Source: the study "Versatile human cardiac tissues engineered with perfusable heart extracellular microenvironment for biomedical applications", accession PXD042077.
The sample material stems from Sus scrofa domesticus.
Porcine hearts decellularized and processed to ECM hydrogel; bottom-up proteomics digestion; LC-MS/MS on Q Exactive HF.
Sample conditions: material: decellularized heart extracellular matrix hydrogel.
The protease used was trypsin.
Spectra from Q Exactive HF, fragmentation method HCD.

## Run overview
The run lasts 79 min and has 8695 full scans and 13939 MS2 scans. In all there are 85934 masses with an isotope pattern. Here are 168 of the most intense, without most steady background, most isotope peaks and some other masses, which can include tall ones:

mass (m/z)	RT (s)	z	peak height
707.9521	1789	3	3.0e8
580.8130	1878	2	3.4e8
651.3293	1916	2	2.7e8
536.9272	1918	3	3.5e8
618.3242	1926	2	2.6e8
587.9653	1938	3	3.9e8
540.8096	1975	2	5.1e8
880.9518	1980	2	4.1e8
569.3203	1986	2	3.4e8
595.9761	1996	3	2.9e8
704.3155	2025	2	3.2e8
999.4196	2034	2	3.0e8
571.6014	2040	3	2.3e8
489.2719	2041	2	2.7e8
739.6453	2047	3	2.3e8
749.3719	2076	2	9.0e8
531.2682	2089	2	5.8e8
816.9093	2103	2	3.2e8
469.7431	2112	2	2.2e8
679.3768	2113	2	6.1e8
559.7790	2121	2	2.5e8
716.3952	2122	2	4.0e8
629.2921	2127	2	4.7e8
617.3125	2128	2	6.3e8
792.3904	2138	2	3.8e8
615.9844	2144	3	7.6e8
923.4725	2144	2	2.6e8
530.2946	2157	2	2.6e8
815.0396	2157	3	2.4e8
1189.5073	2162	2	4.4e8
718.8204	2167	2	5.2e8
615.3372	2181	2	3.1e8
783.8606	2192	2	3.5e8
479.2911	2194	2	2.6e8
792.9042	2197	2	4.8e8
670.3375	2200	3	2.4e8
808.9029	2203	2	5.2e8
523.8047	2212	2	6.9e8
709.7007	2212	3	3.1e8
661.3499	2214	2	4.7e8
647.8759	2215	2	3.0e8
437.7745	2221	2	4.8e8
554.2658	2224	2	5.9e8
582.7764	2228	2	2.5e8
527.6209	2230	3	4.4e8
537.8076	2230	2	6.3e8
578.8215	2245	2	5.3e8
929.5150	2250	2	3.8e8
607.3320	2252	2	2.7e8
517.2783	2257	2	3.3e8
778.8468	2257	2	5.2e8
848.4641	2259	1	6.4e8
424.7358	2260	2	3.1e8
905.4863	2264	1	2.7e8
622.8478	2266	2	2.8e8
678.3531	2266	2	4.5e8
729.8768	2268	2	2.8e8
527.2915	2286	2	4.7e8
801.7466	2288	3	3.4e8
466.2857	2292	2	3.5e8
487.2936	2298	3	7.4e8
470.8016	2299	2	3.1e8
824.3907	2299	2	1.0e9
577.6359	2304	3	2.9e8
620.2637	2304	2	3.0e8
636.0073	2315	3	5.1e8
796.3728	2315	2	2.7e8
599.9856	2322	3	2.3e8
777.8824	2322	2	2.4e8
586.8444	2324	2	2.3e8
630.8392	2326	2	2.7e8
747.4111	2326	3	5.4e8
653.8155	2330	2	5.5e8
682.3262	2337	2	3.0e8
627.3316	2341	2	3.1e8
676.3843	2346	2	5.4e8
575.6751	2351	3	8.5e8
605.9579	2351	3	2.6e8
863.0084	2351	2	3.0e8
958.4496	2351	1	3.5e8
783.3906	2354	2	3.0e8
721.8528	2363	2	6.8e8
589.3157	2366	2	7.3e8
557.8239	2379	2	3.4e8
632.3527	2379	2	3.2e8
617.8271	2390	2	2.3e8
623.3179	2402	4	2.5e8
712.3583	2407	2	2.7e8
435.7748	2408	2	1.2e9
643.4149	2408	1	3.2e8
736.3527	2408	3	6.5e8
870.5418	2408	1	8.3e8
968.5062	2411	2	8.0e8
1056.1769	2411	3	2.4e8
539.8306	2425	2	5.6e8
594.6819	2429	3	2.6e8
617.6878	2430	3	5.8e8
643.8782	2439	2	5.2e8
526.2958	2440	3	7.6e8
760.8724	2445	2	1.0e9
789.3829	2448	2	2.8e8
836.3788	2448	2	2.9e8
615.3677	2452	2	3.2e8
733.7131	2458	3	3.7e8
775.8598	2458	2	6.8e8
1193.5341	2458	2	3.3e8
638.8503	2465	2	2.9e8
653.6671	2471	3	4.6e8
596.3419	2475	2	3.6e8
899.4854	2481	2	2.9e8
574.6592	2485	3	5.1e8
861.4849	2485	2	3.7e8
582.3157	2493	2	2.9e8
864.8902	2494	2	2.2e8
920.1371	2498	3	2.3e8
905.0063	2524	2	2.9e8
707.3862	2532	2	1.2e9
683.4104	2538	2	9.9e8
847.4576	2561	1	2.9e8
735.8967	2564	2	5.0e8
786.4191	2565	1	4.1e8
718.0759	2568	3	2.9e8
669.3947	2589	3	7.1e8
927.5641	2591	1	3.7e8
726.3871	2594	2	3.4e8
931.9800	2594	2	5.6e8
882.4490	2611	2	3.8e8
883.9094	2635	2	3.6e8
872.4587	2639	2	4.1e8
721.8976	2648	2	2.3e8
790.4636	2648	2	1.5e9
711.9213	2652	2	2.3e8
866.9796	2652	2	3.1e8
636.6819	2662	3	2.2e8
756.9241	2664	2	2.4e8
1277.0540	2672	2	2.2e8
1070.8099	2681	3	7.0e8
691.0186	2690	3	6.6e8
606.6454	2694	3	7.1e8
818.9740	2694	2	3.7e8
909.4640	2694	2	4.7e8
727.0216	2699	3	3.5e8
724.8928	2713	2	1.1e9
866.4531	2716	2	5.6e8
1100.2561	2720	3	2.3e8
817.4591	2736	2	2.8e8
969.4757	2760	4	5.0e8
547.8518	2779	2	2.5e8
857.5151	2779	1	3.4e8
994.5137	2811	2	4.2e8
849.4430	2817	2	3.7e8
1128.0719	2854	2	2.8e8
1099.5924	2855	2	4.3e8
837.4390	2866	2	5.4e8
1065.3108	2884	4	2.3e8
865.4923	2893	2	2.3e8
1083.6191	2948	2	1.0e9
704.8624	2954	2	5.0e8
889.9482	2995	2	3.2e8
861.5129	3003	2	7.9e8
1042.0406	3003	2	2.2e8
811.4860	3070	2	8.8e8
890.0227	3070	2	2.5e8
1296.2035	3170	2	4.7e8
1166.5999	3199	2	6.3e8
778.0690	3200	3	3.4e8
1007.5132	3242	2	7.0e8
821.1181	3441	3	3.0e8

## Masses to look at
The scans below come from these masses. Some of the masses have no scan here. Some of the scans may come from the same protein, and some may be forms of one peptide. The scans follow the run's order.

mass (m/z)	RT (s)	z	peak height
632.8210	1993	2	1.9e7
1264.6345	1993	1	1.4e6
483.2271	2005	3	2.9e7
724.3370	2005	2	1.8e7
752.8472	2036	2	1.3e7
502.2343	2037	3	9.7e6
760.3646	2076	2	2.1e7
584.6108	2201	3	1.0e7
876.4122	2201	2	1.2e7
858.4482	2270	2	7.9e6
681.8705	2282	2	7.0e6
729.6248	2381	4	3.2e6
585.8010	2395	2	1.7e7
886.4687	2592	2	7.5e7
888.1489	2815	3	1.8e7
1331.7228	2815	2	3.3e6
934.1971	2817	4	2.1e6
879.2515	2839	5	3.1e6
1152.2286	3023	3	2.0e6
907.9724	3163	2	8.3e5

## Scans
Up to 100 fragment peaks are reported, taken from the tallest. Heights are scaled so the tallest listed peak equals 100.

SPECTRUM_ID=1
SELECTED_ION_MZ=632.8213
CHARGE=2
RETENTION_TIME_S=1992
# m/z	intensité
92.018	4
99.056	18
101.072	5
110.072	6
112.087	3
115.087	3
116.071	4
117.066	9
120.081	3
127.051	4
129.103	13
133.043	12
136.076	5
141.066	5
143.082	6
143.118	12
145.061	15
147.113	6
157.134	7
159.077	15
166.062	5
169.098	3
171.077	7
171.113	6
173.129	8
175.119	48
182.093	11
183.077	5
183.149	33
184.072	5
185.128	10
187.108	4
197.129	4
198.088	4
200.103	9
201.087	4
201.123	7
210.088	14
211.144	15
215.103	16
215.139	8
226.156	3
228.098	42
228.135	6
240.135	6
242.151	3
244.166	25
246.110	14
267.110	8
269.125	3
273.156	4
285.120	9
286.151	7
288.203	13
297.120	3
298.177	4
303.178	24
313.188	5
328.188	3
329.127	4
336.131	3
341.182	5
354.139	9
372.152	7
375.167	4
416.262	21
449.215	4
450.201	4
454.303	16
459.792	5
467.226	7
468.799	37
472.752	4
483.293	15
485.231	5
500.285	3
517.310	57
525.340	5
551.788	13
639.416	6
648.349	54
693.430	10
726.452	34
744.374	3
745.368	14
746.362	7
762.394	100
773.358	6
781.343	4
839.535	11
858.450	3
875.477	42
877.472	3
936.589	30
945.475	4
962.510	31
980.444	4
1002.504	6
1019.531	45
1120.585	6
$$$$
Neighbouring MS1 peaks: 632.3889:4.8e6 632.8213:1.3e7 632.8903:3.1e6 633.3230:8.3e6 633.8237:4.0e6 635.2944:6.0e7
Marked peaks:
762.394,y6+
517.310,y4+
648.349,y5+
175.119,y1+
1019.531,y9+
228.098,b3-H2O+
875.477,y7+
962.510,y8+
303.178,y2+
416.262,y3+
145.061,b2+
159.077,int(TG)
246.110,b3+
745.368,y6-NH3+
551.788,y10-H2O++
117.066,a2+
285.120,b4-H2O+
173.129,int(SL-CO)
215.139,int(TL)
286.151,y2-NH3+
372.152,b5-H2O+
201.123,int(SL)
1120.585,y10+
228.135,int(LN)
1002.504,y9-NH3+
485.231,b6-H2O+
101.072,immonium Q
141.066,int(TG-H2O)
197.129,int(TL-H2O)
945.475,y8-NH3+
472.752,y8-H2O++
127.051,b2-H2O+
242.151,int(LQ)
500.285,y4-NH3+
858.450,y7-NH3+
112.087,immonium R-NH3
Peptide call: GSTGSLNMTLQR (prob. 99%)

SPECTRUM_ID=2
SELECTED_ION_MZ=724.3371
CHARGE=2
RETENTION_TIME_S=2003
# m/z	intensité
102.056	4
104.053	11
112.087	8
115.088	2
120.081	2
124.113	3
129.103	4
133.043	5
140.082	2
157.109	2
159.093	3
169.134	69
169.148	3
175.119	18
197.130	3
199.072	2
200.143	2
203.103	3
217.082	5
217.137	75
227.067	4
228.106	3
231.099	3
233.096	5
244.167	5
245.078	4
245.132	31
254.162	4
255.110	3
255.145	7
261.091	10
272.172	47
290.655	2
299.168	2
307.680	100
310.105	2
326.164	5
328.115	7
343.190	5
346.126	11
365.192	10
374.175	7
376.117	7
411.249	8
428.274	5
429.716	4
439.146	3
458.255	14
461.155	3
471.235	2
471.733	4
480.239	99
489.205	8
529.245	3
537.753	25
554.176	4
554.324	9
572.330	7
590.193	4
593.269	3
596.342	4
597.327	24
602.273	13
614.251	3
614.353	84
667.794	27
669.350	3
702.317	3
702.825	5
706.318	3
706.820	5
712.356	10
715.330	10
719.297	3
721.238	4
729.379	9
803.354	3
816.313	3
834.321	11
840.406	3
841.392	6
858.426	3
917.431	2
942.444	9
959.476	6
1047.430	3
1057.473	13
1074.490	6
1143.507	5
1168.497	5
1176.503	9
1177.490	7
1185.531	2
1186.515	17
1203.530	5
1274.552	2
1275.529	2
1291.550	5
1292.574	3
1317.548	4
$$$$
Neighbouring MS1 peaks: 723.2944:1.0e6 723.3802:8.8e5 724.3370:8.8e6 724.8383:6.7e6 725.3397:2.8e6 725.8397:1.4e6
Marked peaks:
480.239,y7++
614.353,y4+
217.137,a2+
272.172,y2+
245.132,b2+
667.794,y10++
537.753,y8++
597.327,y4-NH3+
175.119,y1+
1186.515,y9-NH3+
1057.473,y8-NH3+
602.273,y9++
104.053,immonium M
346.126,int(EDT)
834.321,b7+
715.330,precursor-H2O++
712.356,y5-NH3+
261.091,int(ME)
365.192,y5++
1176.503,b9+
942.444,y7-NH3+
729.379,y5+
112.087,immonium R-NH3
489.205,b4+
411.249,y3-NH3+
376.117,int(MED)
328.115,int(EDT-H2O)
255.145,y2-NH3+
374.175,b3+
959.476,y7+
841.392,y6-NH3+
1074.490,y8+
343.190,int(WR)
217.082,int(DT)
428.274,y3+
1203.530,y9+
233.096,int(ME-CO)
596.342,y4-H2O+
1317.548,y10-NH3+
227.067,int(ED-H2O)
245.078,int(ED)
254.162,y2-H2O+
429.716,y6++
102.056,immonium E
231.099,int(TE)
461.155,int(DTED)
593.269,y9-H2O++
816.313,b7-H2O+
203.103,int(TE-CO)
719.297,b6+
159.093,immonium W
840.406,y6-H2O+
529.245,y8-NH3++
858.426,y6+
471.235,y7-H2O++
1185.531,y9-H2O+
199.072,int(DT-H2O)
157.109,y1-H2O+
Peptide call: LMEDTEDWRPR (prob. 99%)

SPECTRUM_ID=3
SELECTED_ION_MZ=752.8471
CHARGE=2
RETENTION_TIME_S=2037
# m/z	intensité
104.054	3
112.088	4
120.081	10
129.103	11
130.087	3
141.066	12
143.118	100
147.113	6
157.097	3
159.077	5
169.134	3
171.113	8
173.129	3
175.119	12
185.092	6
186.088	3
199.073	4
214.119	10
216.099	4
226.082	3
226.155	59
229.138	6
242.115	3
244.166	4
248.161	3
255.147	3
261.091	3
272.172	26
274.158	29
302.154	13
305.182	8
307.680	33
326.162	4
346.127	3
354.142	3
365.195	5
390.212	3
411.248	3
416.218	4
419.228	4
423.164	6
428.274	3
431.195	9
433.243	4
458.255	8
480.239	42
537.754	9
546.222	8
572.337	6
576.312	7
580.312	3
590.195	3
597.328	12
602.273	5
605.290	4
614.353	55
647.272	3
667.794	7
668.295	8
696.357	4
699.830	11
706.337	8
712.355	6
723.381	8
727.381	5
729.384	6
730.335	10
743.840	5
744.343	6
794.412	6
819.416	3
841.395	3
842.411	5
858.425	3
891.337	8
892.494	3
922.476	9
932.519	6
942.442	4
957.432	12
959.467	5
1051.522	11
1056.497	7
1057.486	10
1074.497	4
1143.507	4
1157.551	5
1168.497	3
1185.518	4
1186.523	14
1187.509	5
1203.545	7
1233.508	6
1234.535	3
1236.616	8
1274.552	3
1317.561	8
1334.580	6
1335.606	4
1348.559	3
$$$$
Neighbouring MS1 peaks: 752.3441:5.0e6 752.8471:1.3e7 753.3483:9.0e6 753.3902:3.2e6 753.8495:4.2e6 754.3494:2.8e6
Relative to scan 2, this peptide measures about 57.02 Da heavier. Recurring here: scan 2's y6+, y7+, y7++, y8+, y8++, y9+, y9++ and y10++. Shifted by that mass: scan 2's b2+ to 302.154, b3+ to 431.195, b4+ to 546.222, b7+ to 891.337.
Marked peaks:
143.118,a1+
614.353,y4+
480.239,y7++
274.158,a2+
272.172,y2+
1186.523,y9-NH3+
302.154,b2+
597.328,y4-NH3+
175.119,y1+
431.195,b3+
537.754,y8++
546.222,b4+
1317.561,y10-NH3+
171.113,b1+
891.337,b7+
668.295,y10++ iso1
667.794,y10++
1203.545,y9+
1056.497,y8-H2O+
744.343,precursor-H2O++ iso1
729.384,y5+
712.355,y5-NH3+
1334.580,y10+
959.467,y7+
743.840,precursor-H2O++
602.273,y9++
365.195,y5++
112.088,immonium R-NH3
942.442,y7-NH3+
1074.497,y8+
647.272,b5+
104.054,immonium M
346.127,int(EDT)
261.091,int(ME)
255.147,y2-NH3+
411.248,y3-NH3+
858.425,y6+
841.395,y6-NH3+
428.274,y3+
Peptide call: [Carbamidomethyl]-LMEDTEDWRPR (prob. 85%); alternatively something unlisted (prob. 15%)

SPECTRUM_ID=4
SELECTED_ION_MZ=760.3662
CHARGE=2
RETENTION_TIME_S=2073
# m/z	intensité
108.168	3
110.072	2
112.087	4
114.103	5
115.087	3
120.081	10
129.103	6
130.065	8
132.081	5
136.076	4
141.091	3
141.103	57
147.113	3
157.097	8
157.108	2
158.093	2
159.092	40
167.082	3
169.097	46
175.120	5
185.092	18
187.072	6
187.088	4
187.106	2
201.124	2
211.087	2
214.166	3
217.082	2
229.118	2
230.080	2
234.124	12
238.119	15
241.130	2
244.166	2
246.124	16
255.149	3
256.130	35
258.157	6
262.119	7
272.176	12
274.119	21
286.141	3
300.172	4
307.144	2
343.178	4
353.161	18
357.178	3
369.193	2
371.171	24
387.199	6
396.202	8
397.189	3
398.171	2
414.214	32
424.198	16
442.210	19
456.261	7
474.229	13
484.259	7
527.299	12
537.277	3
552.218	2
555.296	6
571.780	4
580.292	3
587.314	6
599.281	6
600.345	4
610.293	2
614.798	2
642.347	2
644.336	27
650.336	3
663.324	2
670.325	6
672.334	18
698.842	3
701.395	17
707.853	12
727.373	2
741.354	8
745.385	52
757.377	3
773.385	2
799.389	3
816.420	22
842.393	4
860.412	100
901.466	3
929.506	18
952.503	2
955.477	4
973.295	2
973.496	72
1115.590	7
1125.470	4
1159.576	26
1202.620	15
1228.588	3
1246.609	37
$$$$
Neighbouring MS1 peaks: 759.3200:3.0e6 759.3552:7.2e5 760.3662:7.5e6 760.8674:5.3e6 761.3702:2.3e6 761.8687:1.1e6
Marked peaks: no ion series assigned
Peptide call: not identified

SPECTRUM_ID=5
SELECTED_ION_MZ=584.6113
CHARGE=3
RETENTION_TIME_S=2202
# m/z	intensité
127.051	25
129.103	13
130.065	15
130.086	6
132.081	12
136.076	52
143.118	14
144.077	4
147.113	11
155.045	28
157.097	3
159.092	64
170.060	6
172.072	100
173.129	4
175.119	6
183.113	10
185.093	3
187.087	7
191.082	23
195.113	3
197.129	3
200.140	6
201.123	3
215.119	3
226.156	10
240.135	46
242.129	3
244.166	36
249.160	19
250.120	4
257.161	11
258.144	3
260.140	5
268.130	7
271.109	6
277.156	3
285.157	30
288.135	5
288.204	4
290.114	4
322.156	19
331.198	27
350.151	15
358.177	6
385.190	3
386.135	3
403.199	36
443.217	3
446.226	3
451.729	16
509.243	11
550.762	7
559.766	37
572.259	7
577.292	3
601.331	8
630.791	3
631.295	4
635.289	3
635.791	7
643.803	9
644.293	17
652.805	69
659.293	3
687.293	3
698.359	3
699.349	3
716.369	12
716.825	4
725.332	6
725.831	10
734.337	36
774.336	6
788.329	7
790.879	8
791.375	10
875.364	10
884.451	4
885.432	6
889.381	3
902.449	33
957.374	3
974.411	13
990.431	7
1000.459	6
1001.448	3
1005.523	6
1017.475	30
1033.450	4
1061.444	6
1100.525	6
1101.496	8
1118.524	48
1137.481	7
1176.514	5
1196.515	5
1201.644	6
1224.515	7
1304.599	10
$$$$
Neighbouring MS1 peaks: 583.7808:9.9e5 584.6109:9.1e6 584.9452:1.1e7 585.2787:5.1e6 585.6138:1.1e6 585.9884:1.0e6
Marked peaks:
172.072,b2+
652.805,y10++
159.092,immonium W
136.076,immonium Y
1118.524,y9+
559.766,y9++
244.166,y2+
734.337,y11++
902.449,y7+
1017.475,y8+
285.157,b3+
155.045,b2-NH3+
331.198,y3+
322.156,int(YW-CO)
249.160,int(LY-CO)
644.293,y10-NH3++
451.729,y7++
350.151,int(YW)
129.103,y1-H2O+
716.369,y6+
257.161,a3+
147.113,y1+
509.243,y8++
1304.599,y10+
725.831,y11-NH3++
791.375,y12++ iso1
226.156,y2-H2O+
643.803,y10-H2O++
1101.496,y9-NH3+
790.879,y12++
572.259,int(DWNR)
550.762,y9-H2O++
268.130,b3-NH3+
725.332,y11-H2O++
130.086,y1-NH3+
1000.459,y8-NH3+
260.140,int(WT-CO)
288.135,int(WT)
144.077,a2+
699.349,y6-NH3+
277.156,int(LY)
446.226,y4+
157.097,y3-H2O++
443.217,y7-NH3++
185.093,int(SP)
698.359,y6-H2O+
Peptide call: GNLYWTDWNRDSPK (prob. 99%)

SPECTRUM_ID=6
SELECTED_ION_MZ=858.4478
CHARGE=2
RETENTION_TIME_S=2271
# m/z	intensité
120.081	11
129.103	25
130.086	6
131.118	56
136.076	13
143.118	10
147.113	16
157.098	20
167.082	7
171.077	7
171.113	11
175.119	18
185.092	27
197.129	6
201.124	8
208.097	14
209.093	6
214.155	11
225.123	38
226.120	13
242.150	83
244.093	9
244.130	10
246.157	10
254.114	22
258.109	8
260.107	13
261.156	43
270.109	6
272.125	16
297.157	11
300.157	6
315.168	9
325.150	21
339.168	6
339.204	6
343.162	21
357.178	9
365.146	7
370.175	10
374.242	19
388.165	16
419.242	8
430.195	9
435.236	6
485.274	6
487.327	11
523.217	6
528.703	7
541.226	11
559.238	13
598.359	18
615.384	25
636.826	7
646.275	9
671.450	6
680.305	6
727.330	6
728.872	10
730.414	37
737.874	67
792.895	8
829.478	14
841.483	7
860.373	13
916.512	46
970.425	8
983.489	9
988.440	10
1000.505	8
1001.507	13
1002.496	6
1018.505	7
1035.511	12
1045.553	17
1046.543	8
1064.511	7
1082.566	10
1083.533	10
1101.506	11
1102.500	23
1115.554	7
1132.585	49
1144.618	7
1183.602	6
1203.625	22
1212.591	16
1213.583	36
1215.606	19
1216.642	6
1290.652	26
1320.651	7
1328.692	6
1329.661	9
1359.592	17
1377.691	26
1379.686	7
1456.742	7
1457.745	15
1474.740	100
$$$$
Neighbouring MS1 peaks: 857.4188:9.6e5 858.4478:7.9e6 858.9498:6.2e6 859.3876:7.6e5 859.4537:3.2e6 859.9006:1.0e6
Marked peaks:
1474.740,y14+
242.150,b2+
737.874,y14++
1132.585,y10+
916.512,y8+
261.156,y2+
225.123,b2-NH3+
730.414,y6+
185.092,int(PS)
1377.691,y13+
1290.652,y12+
129.103,y1-H2O+
615.384,y5+
254.114,int(PSS-H2O)
1203.625,y11+
343.162,int(VDQ)
157.098,int(PS-CO)
374.242,y3+
598.359,y5-NH3+
1045.553,y9+
147.113,y1+
272.125,int(PSS)
829.478,y7+
559.238,int(PSSASE)
226.120,int(QP)
1101.506,b11+
487.327,y4+
214.155,a2+
244.130,y2-NH3+
728.872,y14-H2O++
430.195,int(SVDQ)
357.178,int(DQL)
244.093,int(DQ)
792.895,y15-H2O++
167.082,int(PS-H2O)
636.826,y12-H2O++
1115.554,y10-NH3+
1456.742,y14-H2O+
130.086,y1-NH3+
339.204,b3+
Peptide call: LQPSSASESVDQLLNK (prob. 99%)

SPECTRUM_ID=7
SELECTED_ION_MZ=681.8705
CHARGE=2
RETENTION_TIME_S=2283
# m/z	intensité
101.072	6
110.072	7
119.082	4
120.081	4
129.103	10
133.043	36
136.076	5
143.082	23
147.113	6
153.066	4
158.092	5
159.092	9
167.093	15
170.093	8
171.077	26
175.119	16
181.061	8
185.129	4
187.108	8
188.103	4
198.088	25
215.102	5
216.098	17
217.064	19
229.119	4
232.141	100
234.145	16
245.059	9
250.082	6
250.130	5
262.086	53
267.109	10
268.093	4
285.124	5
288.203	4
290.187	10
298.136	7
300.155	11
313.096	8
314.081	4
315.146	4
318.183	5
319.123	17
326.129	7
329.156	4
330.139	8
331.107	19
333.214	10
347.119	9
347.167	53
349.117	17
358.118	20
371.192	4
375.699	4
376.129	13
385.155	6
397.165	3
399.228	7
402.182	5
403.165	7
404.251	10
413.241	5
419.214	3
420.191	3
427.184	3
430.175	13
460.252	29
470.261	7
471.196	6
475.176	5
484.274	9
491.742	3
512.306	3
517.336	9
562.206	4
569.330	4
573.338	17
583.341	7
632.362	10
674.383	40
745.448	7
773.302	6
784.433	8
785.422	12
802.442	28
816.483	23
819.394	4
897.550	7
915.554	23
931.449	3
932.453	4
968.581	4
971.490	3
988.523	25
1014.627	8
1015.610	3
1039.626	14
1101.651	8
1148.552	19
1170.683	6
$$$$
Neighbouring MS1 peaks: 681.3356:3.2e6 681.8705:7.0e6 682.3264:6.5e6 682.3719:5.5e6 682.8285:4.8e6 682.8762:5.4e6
Marked peaks:
262.086,b2+
198.088,b2-CH4SO+
915.554,y9+
816.483,y8+
331.107,b3-H2O+
349.117,b3+
234.145,y2+
430.175,b4-H2O+
300.155,int(AID)
404.251,y4+
129.103,y1-H2O+
632.362,y6+
333.214,y3+
245.059,b2-NH3+
517.336,y5+
1014.627,y10+
1101.651,y11+
745.448,y7+
147.113,y1+
413.241,int(AIDL)
Peptide call: M[Oxidation]NSVVAIDLAVSK (prob. 99%)

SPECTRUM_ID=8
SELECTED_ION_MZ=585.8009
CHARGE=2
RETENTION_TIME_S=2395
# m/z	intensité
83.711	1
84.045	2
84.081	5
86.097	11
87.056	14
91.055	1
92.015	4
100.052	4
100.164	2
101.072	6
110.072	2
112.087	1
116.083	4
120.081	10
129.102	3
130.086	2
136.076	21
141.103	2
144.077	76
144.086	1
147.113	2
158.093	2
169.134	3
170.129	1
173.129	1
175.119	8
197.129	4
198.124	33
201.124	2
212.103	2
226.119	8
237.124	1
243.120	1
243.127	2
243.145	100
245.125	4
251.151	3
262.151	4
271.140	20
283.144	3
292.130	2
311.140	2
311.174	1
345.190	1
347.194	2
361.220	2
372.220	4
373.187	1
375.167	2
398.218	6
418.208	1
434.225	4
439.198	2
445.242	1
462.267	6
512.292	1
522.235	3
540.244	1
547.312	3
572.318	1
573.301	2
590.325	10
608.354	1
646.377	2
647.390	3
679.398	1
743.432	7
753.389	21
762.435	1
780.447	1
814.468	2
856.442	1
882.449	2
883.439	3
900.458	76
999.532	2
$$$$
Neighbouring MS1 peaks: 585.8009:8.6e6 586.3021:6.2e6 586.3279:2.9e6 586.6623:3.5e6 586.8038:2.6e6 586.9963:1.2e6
Marked peaks: no ion series assigned
Peptide call: unknown
Some peaks fit a peptide that may have been co-isolated: IHFPLATYAPVISAEK [z=3] - y1+ 147.113, b2+ 251.151, y3+ 347.194, b3+ 398.218, y4+ 434.225, y5+ 547.312, b5+ 608.354, y6+ 646.377, y7+ 743.432, y8+ 814.468

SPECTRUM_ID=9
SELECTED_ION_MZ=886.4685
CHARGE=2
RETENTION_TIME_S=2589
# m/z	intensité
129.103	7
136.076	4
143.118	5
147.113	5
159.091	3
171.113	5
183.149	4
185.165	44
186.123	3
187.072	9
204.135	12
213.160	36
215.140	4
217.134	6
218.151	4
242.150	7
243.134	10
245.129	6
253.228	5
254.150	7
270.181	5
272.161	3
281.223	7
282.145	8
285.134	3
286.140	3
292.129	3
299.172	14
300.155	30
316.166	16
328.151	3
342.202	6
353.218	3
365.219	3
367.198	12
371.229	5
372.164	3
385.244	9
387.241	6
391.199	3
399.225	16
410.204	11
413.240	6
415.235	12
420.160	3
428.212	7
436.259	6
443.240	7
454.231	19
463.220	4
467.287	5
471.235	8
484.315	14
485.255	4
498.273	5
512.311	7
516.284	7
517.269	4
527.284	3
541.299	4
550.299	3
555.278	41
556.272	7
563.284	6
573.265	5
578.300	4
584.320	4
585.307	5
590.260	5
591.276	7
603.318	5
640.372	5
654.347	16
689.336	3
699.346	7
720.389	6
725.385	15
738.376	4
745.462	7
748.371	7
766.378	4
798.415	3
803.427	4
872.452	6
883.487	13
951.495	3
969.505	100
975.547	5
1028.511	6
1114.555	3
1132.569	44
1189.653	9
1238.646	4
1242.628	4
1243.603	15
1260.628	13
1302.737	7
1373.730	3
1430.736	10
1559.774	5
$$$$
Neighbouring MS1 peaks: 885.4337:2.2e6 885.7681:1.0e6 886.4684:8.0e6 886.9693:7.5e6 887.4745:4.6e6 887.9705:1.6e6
Marked peaks:
969.505,y9+
1132.569,y10+
185.165,a2+
555.278,y5+
213.160,b2+
300.155,int(LEG)
454.231,y4+
399.225,b4+
316.166,int(PFA)
654.347,y6+
725.385,y7+
1243.603,y11-NH3+
299.172,int(GLQ)
484.315,a5+
1260.628,y11+
204.135,y2+
415.235,int(PFAV)
367.198,y3+
243.134,int(LE)
1430.736,y13+
187.072,int(EG)
282.145,int(LEG-H2O)
242.150,int(LQ)
129.103,y1-H2O+
512.311,b5+
516.284,int(PFAVT)
428.212,y8-NH3++
254.150,int(AVT-H2O)
872.452,y8+
413.240,int(LEGL)
245.129,int(PF)
342.202,b3+
217.134,int(PF-CO)
1559.774,y14+
603.318,int(PFAVTS)
171.113,int(GL)
147.113,y1+
640.372,b6+
371.229,a4+
143.118,int(GL-CO)
136.076,immonium Y
215.140,int(LE-CO)
1242.628,y11-H2O+
803.427,b7+
485.255,y9++
292.129,int(QY)
1114.555,y10-H2O+
951.495,y9-H2O+
186.123,y2-H2O+
272.161,int(AVT)
Peptide call: VLEGLQYPFAVTSYGK (prob. 99%)

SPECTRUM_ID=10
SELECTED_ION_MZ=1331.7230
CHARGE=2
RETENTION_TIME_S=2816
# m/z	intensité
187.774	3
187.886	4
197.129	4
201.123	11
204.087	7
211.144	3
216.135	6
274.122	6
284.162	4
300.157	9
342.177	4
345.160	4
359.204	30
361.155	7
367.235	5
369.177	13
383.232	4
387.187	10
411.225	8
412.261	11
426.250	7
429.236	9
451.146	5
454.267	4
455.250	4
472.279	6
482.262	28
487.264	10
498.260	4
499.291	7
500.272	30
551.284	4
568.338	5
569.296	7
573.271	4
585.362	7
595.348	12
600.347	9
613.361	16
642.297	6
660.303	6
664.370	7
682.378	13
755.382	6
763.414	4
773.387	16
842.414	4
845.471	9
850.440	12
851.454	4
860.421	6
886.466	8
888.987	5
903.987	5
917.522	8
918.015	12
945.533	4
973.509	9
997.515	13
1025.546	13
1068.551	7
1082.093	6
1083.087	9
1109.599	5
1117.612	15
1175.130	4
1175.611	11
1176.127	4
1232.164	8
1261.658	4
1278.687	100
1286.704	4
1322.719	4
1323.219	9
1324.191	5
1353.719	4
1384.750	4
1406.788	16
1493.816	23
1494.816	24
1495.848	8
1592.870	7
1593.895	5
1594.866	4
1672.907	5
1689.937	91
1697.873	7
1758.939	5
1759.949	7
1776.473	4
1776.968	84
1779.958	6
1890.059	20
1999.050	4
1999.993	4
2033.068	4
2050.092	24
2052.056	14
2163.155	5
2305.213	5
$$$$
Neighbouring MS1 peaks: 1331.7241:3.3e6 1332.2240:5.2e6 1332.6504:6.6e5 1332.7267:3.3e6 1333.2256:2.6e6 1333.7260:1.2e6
Marked peaks:
1278.687,y11+
1689.937,y15+
1776.968,y16+
359.204,y3+
500.272,b5+
482.262,b5-H2O+
2050.092,y18+
1494.816,y13+ iso1
1493.816,y13+
1890.059,y17+
773.387,b7+
1406.788,y12+
613.361,b6+
1117.612,y20++
997.515,y8+
1025.546,y18++
850.440,y7+
595.348,b6-H2O+
201.123,b2+
487.264,y4+
845.471,y15++
600.347,y5+
973.509,b9+
1323.219,precursor-NH3++
429.236,b4+
300.157,int(LDA)
886.466,b8+
411.225,b4-H2O+
1068.551,y9+
585.362,a6+
361.155,int(C[Carbamidomethyl]IS)
1759.949,y16-NH3+
1592.870,y14+
472.279,a5+
216.135,int(SK)
1082.093,y19++
755.382,b7-H2O+
274.122,int(LC[Carbamidomethyl])
888.987,y16++
1672.907,y15-NH3+
2163.155,y19+
1758.939,y16-H2O+
1322.719,precursor-H2O++
342.177,y3-NH3+
284.162,int(SPV)
1384.750,b13+
763.414,y6+
1261.658,y11-NH3+
945.533,y17++
1175.130,y21++
1594.866,b15+
345.160,int(ALC[Carbamidomethyl])
197.129,int(PV)
2033.068,y18-NH3+
211.144,int(PL)
Peptide call: SLLDALC[Carbamidomethyl]ISPVSKPLAFSYLQPSR (prob. 99%)

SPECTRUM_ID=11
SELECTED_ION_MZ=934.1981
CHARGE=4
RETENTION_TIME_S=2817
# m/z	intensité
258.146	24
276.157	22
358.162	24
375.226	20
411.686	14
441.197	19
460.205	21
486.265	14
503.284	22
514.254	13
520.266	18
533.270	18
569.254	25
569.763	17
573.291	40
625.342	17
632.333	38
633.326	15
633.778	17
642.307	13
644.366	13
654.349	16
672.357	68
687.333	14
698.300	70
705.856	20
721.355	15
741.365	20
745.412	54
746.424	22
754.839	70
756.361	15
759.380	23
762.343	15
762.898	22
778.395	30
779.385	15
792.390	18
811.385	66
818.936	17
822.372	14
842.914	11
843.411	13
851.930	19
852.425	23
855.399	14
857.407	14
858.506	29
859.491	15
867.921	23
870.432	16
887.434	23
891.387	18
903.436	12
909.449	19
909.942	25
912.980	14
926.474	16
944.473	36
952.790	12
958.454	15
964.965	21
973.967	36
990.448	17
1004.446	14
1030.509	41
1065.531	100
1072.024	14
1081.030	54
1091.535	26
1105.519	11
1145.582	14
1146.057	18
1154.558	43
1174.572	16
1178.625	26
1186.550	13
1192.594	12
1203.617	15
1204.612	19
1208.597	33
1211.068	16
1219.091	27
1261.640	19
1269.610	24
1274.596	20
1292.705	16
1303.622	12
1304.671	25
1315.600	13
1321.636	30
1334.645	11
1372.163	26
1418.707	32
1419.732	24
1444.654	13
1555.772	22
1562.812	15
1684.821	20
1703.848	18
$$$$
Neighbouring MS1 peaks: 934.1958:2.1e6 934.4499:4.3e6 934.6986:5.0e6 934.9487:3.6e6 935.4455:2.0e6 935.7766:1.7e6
Marked peaks: no ion series assigned
Peptide call: unidentified

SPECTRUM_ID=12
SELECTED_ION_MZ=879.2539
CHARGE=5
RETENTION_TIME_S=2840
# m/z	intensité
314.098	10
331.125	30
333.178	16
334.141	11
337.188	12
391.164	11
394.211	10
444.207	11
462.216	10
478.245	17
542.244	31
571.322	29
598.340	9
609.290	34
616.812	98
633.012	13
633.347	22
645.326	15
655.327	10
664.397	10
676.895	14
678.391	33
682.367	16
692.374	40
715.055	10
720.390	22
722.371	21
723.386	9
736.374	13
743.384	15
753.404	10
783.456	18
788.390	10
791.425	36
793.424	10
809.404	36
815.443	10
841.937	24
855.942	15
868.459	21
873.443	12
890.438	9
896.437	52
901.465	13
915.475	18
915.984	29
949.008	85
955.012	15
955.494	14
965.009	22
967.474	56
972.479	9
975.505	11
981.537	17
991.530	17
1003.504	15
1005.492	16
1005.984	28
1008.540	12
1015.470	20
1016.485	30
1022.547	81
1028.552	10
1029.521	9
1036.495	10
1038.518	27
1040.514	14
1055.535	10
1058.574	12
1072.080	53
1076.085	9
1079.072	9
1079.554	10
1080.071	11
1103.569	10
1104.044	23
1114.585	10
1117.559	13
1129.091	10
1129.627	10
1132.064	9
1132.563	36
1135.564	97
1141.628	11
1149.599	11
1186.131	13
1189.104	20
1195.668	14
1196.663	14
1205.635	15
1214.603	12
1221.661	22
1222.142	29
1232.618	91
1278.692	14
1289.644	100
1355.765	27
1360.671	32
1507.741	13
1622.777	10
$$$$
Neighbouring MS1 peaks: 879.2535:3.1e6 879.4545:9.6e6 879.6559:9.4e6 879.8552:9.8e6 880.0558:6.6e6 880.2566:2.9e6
Marked peaks: no ion series assigned
Peptide call: none found

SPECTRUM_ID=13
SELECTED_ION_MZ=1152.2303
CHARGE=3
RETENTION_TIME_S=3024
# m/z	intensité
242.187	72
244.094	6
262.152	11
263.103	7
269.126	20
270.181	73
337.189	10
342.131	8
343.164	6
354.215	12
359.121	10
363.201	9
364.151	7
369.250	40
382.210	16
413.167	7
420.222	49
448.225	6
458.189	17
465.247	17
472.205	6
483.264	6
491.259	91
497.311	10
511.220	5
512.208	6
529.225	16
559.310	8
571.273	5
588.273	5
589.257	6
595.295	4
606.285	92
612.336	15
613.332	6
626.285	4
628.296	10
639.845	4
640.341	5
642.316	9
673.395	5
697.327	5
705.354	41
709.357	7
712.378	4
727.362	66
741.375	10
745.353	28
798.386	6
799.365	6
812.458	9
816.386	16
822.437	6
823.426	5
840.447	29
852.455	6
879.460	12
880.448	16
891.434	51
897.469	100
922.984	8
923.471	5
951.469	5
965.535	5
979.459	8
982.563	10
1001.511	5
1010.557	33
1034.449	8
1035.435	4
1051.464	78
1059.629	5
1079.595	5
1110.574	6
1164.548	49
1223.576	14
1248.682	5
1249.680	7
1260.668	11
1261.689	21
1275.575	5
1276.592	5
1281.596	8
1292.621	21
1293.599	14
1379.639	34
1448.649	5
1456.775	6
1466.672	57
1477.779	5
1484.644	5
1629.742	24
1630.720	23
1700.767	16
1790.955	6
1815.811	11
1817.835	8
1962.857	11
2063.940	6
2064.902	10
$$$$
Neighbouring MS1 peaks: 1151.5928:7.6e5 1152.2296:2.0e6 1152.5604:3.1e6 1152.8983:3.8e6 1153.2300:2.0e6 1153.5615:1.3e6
Marked peaks:
897.469,b8+
606.285,y6+
491.259,y5+
1051.464,y9+
270.181,b2+
242.187,a2+
727.362,b6+
1466.672,y13+
891.434,y8+
1164.548,y10+
420.222,y4+
705.354,y7+
369.250,b3+
1379.639,y12+
1010.557,b9+
840.447,b7+
1629.742,y14+
269.126,int(PNG)
458.189,int(VQDD)
1700.767,y15+
880.448,b8-NH3+
382.210,int(GLPN)
612.336,b5+
879.460,b8-H2O+
1260.668,b12-H2O+
1962.857,y17+
262.152,y2+
1815.811,y16+
497.311,b4+
982.563,a9+
359.121,int(QDD)
812.458,a7+
363.201,y3+
364.151,int(TFD)
709.357,b6-H2O+
263.103,int(FD)
822.437,b7-H2O+
472.205,int(QDDL)
343.164,int(VQD)
589.257,y6-NH3+
244.094,int(QD)
823.426,b7-NH3+
1275.575,y11-NH3+
1448.649,y13-H2O+
588.273,y6-H2O+
Peptide call: [Carbamidomethyl]-VLVQDDLGLPNGLTFDAYSSQLC[Carbamidomethyl]WVDAGTSR (prob. 70%); alternatively something unlisted (prob. 30%)

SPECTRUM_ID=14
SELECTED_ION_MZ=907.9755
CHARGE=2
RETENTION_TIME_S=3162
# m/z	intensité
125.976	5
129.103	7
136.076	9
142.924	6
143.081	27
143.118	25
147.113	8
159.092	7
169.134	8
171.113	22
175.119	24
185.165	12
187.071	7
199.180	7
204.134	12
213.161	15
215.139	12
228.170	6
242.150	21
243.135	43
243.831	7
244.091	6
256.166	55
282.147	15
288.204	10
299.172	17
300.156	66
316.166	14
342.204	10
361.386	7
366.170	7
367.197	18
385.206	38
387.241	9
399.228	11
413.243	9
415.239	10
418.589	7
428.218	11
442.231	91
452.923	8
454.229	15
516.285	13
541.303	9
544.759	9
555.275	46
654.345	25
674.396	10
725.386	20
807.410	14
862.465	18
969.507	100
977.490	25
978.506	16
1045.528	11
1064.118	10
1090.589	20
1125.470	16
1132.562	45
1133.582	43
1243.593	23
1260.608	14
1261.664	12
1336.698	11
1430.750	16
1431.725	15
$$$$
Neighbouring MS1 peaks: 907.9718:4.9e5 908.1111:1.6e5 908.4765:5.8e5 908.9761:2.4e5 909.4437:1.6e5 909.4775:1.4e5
Compared with scan 9, the neutral mass is about 43.01 Da heavier. The peaks in common include scan 9's y4+, y5+, y6+, y7+, y9+, y10+, y11+ and y13+. Shifted by that mass: scan 9's b3+ to 385.206, b4+ to 442.231.
Marked peaks:
969.507,y9+
442.231,b4+
300.156,int(LEG)
256.166,b2+
555.275,y5+
1132.562,y10+
243.135,int(LE)
385.206,b3+
143.081,b1+
654.345,y6+
143.118,int(GL-CO)
1243.593,y11-NH3+
171.113,int(GL)
242.150,int(LQ)
725.386,y7+
367.197,y3+
299.172,int(GLQ)
1430.750,y13+
1431.725,b13-NH3+
454.229,y4+
282.147,int(LEG-H2O)
1260.608,y11+
316.166,int(PFA)
516.285,int(PFAVT)
204.134,y2+
215.139,int(LE-CO)
428.218,y8-NH3++
413.243,int(LEGL)
136.076,immonium Y
147.113,y1+
129.103,y1-H2O+
187.071,int(EG)
228.170,a2+
Peptide call: [Carbamyl]-VLEGLQYPFAVTSYGK (prob. 90%)

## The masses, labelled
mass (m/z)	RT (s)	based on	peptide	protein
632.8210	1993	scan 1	GSTGSLNMTLQR	a variant or close relative of PDLIM5
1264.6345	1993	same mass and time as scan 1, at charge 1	GSTGSLNMTLQR	a variant or close relative of PDLIM5
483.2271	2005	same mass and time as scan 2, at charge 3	LMEDTEDWRPR	PDLIM5
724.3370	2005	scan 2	LMEDTEDWRPR	PDLIM5
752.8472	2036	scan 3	[Carbamidomethyl]-LMEDTEDWRPR	PDLIM5
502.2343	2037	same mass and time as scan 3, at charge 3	[Carbamidomethyl]-LMEDTEDWRPR	PDLIM5
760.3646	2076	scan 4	unknown	-
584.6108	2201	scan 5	GNLYWTDWNRDSPK	Nidogen-1 (A0A8D0Z7S0)
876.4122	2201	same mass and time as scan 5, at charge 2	GNLYWTDWNRDSPK	Nidogen-1 (A0A8D0Z7S0)
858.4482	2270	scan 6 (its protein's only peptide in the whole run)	LQPSSASESVDQLLNK	ATXN2 (rests on one peptide)
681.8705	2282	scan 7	M[Oxidation]NSVVAIDLAVSK	Nidogen-1 (A0A8D0Z7S0)
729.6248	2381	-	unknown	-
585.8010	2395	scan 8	unknown	-
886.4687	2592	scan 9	VLEGLQYPFAVTSYGK	Nidogen-1 (A0A8D0Z7S0)
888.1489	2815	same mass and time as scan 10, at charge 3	SLLDALC[Carbamidomethyl]ISPVSKPLAFSYLQPSR	PDLIM5
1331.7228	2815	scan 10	SLLDALC[Carbamidomethyl]ISPVSKPLAFSYLQPSR	PDLIM5
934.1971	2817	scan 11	unknown	-
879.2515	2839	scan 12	unknown	-
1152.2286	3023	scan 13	[Carbamidomethyl]-VLVQDDLGLPNGLTFDAYSSQLC[Carbamidomethyl]WVDAGTSR (uncertain)	Nidogen-1 (A0A8D0Z7S0), if the peptide is right
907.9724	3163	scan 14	[Carbamyl]-VLEGLQYPFAVTSYGK	Nidogen-1 (A0A8D0Z7S0)

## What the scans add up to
- Scans 1, 2, 3 and 10: 3 peptides of PDZ and LIM domain 5 (PDLIM5, A0A8D1KNL1) or of its close relatives.
- Scans 5, 7, 9 and 14: 3 peptides of Nidogen-1 (A0A8D0Z7S0). These scans cover residues 1070-1083, 1140-1155 and 1164-1176 of its 1241 residues. Scan 13 may belong here too.